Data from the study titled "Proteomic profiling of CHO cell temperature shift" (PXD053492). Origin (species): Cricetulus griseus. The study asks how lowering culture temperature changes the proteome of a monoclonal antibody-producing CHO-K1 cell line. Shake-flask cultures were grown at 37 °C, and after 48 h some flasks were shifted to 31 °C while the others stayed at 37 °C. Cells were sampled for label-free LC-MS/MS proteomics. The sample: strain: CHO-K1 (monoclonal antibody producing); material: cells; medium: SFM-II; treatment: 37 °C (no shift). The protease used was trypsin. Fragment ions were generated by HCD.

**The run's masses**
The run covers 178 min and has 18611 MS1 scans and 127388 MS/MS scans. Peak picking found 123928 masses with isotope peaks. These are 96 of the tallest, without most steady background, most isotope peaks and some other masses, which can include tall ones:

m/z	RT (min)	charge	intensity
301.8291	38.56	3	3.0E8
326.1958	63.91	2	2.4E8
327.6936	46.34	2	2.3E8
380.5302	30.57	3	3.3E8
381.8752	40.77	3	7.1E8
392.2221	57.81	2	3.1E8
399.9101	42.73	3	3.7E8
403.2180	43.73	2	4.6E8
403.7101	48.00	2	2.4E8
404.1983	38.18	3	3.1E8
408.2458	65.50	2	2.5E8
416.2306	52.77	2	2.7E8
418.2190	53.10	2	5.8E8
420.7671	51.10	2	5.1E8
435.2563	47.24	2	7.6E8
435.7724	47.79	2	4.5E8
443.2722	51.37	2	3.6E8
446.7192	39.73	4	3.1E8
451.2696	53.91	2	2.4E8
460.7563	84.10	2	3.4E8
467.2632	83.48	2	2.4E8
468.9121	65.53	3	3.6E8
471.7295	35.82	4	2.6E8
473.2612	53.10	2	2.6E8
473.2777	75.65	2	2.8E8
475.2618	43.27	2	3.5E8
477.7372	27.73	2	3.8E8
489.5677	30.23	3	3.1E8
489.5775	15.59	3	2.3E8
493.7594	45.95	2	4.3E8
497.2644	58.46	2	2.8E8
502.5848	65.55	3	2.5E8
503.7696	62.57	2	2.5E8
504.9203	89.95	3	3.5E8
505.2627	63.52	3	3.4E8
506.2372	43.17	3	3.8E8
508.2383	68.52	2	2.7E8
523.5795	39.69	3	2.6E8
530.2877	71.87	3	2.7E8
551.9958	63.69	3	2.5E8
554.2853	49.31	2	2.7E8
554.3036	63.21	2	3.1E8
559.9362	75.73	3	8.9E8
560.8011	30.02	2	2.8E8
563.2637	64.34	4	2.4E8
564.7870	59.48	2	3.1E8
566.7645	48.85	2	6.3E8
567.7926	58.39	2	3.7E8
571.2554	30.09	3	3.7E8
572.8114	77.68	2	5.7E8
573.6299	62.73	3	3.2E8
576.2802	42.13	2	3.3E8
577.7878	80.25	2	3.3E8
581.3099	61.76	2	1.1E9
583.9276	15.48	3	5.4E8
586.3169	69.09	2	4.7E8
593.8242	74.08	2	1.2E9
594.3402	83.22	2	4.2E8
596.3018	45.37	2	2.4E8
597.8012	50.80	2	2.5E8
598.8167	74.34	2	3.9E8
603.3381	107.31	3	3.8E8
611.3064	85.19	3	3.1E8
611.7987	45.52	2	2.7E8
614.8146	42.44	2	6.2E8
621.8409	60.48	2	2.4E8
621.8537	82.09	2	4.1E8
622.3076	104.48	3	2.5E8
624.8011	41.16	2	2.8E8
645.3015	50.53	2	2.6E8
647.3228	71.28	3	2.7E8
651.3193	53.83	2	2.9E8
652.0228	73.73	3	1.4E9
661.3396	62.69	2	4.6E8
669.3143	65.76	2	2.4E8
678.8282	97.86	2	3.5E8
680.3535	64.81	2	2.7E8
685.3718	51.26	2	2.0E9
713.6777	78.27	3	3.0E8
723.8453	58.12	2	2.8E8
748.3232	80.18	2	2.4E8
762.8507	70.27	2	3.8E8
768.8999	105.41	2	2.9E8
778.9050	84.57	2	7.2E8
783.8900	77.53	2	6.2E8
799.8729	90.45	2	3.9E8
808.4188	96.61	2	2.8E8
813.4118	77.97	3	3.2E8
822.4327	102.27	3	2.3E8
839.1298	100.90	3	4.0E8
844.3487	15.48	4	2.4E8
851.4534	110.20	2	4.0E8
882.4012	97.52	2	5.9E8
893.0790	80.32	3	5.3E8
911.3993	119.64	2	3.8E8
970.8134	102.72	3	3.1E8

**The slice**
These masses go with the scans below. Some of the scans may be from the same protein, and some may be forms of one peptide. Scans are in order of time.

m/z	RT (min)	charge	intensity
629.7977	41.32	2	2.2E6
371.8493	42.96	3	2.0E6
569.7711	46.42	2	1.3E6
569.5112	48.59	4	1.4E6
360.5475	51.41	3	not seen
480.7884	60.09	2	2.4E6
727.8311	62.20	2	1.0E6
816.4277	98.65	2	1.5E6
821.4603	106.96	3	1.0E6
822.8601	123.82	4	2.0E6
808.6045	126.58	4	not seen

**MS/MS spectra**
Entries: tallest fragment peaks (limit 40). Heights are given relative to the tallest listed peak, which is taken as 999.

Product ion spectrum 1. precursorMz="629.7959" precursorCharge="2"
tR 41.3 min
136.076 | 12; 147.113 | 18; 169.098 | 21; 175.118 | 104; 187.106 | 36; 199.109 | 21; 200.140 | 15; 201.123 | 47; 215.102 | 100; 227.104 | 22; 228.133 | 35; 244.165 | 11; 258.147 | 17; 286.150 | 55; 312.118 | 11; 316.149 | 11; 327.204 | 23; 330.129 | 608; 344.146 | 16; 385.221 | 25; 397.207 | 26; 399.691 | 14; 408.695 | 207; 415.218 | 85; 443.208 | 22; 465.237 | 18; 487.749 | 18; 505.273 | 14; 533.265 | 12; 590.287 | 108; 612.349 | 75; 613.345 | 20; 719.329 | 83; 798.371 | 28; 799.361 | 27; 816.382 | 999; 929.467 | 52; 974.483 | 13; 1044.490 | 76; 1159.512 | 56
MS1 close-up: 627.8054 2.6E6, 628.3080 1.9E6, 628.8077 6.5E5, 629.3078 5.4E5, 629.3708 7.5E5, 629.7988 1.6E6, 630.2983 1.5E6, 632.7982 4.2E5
Peptide matches:
* VDDLPEGTQER	0.99
From: Sister chromatid cohesion protein DCC1 (LOC118237659, A0A9J7GJK9)
Matched peaks: y7 816.382, b3 330.129, y7 2+ 408.695, y5 590.287, y1 175.118, b2 215.102, a4 415.218, y6 719.329, y9 1044.490, y10 1159.512, y2-H2O 286.150, y8 929.467, a2 187.106, y7-H2O 798.371, y7-NH3 799.361, int(LPEG) 397.207, b4 443.208, int(PE) 227.104, int(PE-CO) 199.109, y8 2+ 465.237, int(DDL) 344.146, y7-H2O 2+ 399.691, y4 533.265, b3-H2O 312.118

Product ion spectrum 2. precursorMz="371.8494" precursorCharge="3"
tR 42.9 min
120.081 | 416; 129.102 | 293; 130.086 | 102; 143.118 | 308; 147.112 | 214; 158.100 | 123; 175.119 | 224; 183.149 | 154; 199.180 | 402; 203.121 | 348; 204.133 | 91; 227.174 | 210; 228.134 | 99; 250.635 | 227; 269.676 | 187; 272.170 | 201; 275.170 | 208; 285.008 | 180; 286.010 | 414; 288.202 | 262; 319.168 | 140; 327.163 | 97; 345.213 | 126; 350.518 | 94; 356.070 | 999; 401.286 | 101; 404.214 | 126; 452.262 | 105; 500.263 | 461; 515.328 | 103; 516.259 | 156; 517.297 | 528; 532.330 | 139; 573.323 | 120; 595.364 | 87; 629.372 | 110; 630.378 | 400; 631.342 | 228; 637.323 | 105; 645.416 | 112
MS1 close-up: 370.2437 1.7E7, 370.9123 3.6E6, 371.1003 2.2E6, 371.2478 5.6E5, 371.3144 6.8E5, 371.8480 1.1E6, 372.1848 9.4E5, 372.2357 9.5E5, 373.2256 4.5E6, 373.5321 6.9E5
Peptide matches:
* MVVM[+15.9949]HPMPR	0.70
* M[+15.9949]VVMHPMPR	0.25
From: Multifunctional protein CAD (I79_002575, G3GXT2)
Matched peaks (best match): y4 500.263, a2 203.121, y4 2+ 250.635, y1 175.119, y2 272.170, y5 2+ 319.168, y5 637.323, precursor-CH4SO 3+ 350.518

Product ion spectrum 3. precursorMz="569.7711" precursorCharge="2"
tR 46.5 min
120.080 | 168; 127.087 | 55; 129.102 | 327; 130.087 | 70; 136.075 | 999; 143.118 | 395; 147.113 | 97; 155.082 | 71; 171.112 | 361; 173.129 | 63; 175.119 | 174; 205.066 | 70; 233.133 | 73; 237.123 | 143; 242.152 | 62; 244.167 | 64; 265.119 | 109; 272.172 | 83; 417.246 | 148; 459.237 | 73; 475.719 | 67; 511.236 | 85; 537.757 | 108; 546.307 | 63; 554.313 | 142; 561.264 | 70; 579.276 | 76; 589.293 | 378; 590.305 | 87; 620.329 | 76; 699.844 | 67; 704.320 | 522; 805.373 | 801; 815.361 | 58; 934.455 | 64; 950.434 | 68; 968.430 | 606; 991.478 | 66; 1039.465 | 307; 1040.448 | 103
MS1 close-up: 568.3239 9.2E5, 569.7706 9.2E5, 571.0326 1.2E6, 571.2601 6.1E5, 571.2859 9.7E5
Peptide matches:
* VAYTDGDLER	0.99
From: Multifunctional protein CAD (I79_002575, G3GXT2)
Matched peaks: imm. Y 136.075, y7 805.373, y8 968.430, y6 704.320, a2 143.118, y5 589.293, b2 171.112, y9 1039.465, y1 175.119, y3 417.246, int(YT-CO) 237.123, int(YT) 265.119, y9-H2O 2+ 511.236, y8-H2O 2+ 475.719

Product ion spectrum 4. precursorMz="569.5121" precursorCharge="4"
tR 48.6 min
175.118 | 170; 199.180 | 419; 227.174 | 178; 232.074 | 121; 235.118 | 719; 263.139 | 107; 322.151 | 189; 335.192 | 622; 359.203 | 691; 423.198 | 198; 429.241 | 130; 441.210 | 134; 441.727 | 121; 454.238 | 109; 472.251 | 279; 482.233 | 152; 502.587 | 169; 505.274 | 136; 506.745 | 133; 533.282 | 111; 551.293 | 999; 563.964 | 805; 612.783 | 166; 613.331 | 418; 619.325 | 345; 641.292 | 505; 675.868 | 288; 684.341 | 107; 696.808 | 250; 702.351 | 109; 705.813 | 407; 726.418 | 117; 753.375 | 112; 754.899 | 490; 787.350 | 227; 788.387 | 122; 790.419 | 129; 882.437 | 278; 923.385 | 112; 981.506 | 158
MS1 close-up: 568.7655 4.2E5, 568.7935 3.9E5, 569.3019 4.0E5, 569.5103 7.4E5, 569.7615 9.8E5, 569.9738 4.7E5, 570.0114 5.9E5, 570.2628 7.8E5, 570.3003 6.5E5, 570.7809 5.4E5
Peptide matches:
* LLMENTYEGPDSHKEGDPSR	0.90
From: Sister chromatid cohesion protein DCC1 (LOC118237659, A0A9J7GJK9)
Matched peaks: y3 359.203, y12 2+ 641.292, a2 199.180, y13 2+ 705.813, y13-H2O 2+ 696.808, y14 2+ 787.350, b2 227.174, y1 175.118, y11 2+ 612.783, int(SHKE) 482.233, y9 2+ 506.745, y7 788.387, b6 702.351, b6-H2O 684.341

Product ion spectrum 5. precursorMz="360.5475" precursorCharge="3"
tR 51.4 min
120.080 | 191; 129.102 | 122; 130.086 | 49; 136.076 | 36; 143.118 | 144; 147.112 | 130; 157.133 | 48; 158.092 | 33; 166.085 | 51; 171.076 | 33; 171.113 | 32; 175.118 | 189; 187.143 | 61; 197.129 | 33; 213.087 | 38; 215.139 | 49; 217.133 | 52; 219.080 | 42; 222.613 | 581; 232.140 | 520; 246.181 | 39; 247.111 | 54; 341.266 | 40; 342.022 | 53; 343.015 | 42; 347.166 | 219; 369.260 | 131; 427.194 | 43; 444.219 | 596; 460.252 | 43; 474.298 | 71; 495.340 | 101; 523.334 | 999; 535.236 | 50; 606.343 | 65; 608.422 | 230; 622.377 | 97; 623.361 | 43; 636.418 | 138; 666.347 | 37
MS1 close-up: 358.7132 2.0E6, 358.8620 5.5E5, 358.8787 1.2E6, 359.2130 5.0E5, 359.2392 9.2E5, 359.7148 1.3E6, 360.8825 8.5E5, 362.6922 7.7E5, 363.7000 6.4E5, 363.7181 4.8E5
Peptide matches:
* RVIPGLPDGR	0.99
From: Multifunctional protein CAD (I79_002575, G3GXT2)
Matched peaks: b5 523.334, y4 444.219, y4 2+ 222.613, y2 232.140, a6 608.422, y3 347.166, b2-NH3 2+ 120.080, y1 175.118, int(GL-CO) 143.118, b6 636.418, b3 369.260, a5 495.340, y4-NH3 427.194, a3 341.266, int(PD) 213.087, y1-NH3 158.092, int(GL) 171.113

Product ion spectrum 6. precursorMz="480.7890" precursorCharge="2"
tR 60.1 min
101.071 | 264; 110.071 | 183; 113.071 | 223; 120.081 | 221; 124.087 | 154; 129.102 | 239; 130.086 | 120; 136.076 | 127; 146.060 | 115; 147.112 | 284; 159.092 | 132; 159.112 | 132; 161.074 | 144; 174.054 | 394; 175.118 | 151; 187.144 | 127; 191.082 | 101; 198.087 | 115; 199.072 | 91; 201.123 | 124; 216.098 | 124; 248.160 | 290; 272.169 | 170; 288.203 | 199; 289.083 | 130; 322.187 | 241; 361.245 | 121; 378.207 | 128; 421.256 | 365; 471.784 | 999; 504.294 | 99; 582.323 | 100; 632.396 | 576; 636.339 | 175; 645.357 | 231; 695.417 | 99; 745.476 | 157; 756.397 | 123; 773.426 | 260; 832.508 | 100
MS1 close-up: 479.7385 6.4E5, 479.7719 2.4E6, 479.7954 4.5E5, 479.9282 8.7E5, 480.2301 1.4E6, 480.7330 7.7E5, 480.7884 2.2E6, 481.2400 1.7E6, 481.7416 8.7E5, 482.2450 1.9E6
Peptide matches:
* QSIGTLLTK	0.99
From: Sister chromatid cohesion protein DCC1 (LOC118237659, A0A9J7GJK9)
Matched peaks: precursor-H2O 2+ 471.784, y6 632.396, y2 248.160, y1 147.112, a1 101.071, y1-H2O 129.102, y7 745.476, b2 216.098, int(SI) 201.123, y3 361.245, y1-NH3 130.086, b2-H2O 198.087, y8 832.508, b6-H2O 582.323, b7-H2O 695.417, b2-NH3 199.072

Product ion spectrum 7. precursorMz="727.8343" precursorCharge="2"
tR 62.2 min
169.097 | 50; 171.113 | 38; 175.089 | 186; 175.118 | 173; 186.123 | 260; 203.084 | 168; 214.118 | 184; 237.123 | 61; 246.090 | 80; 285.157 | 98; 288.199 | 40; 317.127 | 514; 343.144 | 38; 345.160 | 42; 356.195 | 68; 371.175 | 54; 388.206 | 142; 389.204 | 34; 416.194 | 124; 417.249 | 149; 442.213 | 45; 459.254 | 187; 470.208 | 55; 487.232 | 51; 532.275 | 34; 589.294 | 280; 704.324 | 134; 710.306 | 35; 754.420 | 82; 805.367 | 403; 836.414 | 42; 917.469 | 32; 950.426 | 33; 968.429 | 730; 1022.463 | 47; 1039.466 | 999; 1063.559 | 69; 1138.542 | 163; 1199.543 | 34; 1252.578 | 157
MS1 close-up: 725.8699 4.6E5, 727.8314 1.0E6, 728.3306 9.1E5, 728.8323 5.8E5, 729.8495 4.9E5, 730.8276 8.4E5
Relative to scan 3, this peptide measures about 316.13 Da heavier. The peaks in common include scan 3's y1, y3, y5, y6, y7, y8 and y9. Shifted by that mass: scan 3's b2 to 487.232 (b5 here).
Peptide matches:
* AMNVAYTDGDLER	0.99
From: Multifunctional protein CAD (I79_002575, G3GXT2)
Matched peaks: y9 1039.466, y8 968.429, b3 317.127, y7 805.367, y5 589.294, int(NV-CO) 186.123, a2 175.089, int(NV) 214.118, y1 175.118, b2 203.084, y10 1138.542, y11 1252.578, y3 417.249, y6 704.324, b4 416.194, int(NVA) 285.157, int(MN) 246.090, b5-NH3 470.208, b5 487.232, int(MNV) 345.160, int(VA) 171.113, y4 532.275, y8-H2O 950.426

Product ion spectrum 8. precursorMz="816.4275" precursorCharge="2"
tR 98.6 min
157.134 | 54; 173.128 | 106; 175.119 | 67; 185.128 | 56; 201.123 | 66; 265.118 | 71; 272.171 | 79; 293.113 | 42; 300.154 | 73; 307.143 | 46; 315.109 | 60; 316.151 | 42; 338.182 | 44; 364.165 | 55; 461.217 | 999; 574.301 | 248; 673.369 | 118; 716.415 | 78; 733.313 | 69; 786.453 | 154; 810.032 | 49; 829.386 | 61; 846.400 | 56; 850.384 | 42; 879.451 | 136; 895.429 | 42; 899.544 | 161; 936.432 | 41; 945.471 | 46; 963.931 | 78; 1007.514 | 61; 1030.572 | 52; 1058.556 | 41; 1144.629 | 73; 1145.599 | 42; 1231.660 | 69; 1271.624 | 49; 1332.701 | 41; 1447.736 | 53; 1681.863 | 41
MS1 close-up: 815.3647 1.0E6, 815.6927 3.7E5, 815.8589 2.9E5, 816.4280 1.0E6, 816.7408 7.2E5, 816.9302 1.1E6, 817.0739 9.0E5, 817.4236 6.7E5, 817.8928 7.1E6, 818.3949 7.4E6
Peptide matches:
* IADTSNMLLVIPGC[+57.0215]K	0.99
From: Sister chromatid cohesion protein DCC1 (LOC118237659, A0A9J7GJK9)
Matched peaks: y4 461.217, y5 574.301, y8 899.544, y7 786.453, y6 673.369, y10 1144.629, b3 300.154, y11 1231.660, b7 733.313, int(PGC[+57.0215]) 315.109, b2 185.128, b8 846.400, y3 364.165, a2 157.134, y13 1447.736, y9 1030.572, y2 307.143, y12 1332.701, b10 1058.556

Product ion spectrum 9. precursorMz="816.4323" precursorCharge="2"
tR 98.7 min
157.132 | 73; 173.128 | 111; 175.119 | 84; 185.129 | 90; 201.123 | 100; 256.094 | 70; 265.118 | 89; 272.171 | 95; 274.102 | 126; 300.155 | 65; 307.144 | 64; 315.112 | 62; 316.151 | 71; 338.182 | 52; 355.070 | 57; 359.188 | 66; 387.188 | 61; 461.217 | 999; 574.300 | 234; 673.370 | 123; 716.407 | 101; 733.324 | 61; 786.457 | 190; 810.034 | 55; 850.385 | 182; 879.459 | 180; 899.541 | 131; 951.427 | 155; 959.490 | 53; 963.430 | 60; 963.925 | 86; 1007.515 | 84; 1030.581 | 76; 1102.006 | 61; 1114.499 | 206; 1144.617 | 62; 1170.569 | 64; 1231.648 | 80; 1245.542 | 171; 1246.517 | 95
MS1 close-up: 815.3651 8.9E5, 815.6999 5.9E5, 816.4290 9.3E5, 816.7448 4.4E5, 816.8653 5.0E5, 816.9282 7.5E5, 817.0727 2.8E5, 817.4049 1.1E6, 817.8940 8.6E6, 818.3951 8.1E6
Same precursor as scan 8 and at about the same time. Shared peaks include scan 8's y4, y5, y6, y7, y8, y9, y10 and y11.
Peptide matches:
* IADTSNMLLVIPGC[+57.0215]K	0.90
From: Sister chromatid cohesion protein DCC1 (LOC118237659, A0A9J7GJK9)
Matched peaks: y4 461.217, y5 574.300, y7 786.457, y8 899.541, y6 673.370, b2 185.129, y11 1231.648, y9 1030.581, a2 157.132, b3 300.155, y2 307.144, int(PGC[+57.0215]) 315.112, y10 1144.617, b7 733.324, b9 959.490

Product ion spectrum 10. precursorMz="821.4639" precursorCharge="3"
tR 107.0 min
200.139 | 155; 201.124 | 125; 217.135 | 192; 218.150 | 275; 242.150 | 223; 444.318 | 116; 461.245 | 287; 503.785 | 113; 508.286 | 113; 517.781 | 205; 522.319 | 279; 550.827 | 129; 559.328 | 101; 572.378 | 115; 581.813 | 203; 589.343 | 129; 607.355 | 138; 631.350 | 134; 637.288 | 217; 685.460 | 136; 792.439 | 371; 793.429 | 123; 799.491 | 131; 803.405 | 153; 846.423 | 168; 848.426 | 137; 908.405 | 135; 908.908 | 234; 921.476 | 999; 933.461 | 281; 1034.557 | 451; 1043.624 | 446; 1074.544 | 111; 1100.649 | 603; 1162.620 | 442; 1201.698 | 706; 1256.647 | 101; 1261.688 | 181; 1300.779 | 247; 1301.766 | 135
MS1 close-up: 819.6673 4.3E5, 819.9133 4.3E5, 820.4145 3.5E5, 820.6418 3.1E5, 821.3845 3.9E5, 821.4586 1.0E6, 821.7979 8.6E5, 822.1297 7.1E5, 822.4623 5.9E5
Peptide matches:
* AIVHSVGQELQVTGPFNLQLIAK	0.99
From: Multifunctional protein CAD (I79_002575, G3GXT2)
Matched peaks: b9 921.476, y11 1201.698, y10 1100.649, b10 1034.557, y9 1043.624, b11 1162.620, b8 792.439, b9 2+ 461.245, y9 2+ 522.319, y2 218.150, y12 1300.779, int(LQ) 242.150, b10 2+ 517.781, b11 2+ 581.813, b12 1261.688, y2-H2O 200.139, b6 607.355, y6 685.460, b12 2+ 631.350, y7 799.491, b6-H2O 589.343, y10 2+ 550.827, y2-NH3 201.124, y4 444.318, y5 572.378, b5 508.286

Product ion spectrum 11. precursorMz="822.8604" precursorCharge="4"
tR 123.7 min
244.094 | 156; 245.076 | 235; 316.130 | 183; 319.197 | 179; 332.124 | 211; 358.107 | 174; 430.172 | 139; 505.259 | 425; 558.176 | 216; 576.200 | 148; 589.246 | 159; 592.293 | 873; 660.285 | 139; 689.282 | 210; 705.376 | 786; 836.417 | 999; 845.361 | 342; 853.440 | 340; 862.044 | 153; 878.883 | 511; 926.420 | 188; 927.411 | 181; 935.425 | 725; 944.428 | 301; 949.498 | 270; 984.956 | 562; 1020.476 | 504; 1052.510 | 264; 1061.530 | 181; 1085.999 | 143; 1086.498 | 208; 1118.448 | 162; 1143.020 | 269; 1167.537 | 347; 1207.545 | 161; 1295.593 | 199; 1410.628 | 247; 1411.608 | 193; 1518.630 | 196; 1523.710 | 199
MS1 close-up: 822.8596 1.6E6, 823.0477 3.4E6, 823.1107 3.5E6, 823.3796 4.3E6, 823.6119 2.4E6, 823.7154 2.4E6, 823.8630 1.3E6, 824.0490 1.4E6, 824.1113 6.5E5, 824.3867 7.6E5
Peptide matches:
* EDMEALWENMAVIDC[+57.0215]FASDHAPHTLEEK	0.90
From: Multifunctional protein CAD (I79_002575, G3GXT2)
Matched peaks: y7-NH3 836.417, y16 2+ 935.425, y17 2+ 984.956, y15 2+ 878.883, y18 2+ 1020.476, y7 853.440, y20 2+ 1143.020, b2 245.076, b6 689.282, y19 2+ isotope 1086.498, y16-H2O 2+ 926.420, int(WE) 316.130, y9 1061.530, b3-H2O 358.107, b9 1118.448, y21 2+ 1207.545, int(EN) 244.094, b5 576.200, y19 2+ 1085.999, int(WEN) 430.172

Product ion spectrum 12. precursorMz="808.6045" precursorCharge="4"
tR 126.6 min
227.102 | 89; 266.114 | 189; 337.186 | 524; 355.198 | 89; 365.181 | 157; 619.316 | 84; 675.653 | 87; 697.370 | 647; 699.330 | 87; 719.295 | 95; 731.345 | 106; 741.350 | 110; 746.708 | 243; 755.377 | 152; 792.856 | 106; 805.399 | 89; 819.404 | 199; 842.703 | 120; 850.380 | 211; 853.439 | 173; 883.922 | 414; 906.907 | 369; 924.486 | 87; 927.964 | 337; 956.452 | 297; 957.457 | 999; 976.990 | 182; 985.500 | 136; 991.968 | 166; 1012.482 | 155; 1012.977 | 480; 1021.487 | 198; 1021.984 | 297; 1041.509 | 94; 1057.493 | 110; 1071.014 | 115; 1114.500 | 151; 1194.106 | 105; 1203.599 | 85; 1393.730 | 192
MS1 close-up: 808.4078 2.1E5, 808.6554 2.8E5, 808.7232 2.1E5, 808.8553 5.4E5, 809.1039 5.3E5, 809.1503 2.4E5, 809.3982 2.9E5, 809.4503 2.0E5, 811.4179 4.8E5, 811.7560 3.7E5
Against scan 11, this peptide measures about 57.02 Da lighter. Recurring here: that scan's y7. Moved by the same mass, divided by the ion's charge: scan 11's y15 2+ to 850.380, y16 2+ to 906.907, y17 2+ to 956.452, y18 2+ to 991.968, y19 2+ to 1057.493.
Peptide matches:
* EDMEALWENMAVIDCFASDHAPHTLEEK	0.90
From: Multifunctional protein CAD (I79_002575, G3GXT2)
Matched peaks: y16 2+ 906.907, y17 2+ 956.452, y15 2+ 850.380, y7 853.439, y18 2+ 991.968, y20 2+ 1114.500, y13 2+ 741.350, y19 2+ 1057.493, y14 2+ 792.856, y8 924.486

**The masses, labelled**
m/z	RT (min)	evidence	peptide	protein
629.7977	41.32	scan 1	VDDLPEGTQER	Sister chromatid cohesion protein DCC1 (A0A9J7GJK9)
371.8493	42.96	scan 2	MVVM[+15.9949]HPMPR (site uncertain)	Multifunctional protein CAD (G3GXT2)
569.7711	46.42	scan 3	VAYTDGDLER	Multifunctional protein CAD (G3GXT2)
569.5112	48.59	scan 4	LLMENTYEGPDSHKEGDPSR	Sister chromatid cohesion protein DCC1 (A0A9J7GJK9)
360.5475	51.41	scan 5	RVIPGLPDGR	Multifunctional protein CAD (G3GXT2)
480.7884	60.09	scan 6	QSIGTLLTK	Sister chromatid cohesion protein DCC1 (A0A9J7GJK9)
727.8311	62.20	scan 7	AMNVAYTDGDLER	Multifunctional protein CAD (G3GXT2)
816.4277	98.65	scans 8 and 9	IADTSNMLLVIPGC[+57.0215]K	Sister chromatid cohesion protein DCC1 (A0A9J7GJK9)
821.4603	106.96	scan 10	AIVHSVGQELQVTGPFNLQLIAK	Multifunctional protein CAD (G3GXT2)
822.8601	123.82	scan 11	EDMEALWENMAVIDC[+57.0215]FASDHAPHTLEEK	Multifunctional protein CAD (G3GXT2)
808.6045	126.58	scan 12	EDMEALWENMAVIDCFASDHAPHTLEEK	Multifunctional protein CAD (G3GXT2)

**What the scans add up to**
- Scans 1, 4, 6, 8 and 9: 4 peptides of Sister chromatid cohesion protein DCC1 (LOC118237659, A0A9J7GJK9). These scans cover residues 179-193, 235-254, 421-431 and 459-467 of its 487 residues.
- Scans 2, 3, 5, 7, 10, 11 and 12: 6 peptides of Multifunctional protein CAD (I79_002575, G3GXT2). These scans cover residues 1097-1109, 1184-1206, 1668-1695, 1839-1848 and 2179-2187 of its 2225 residues.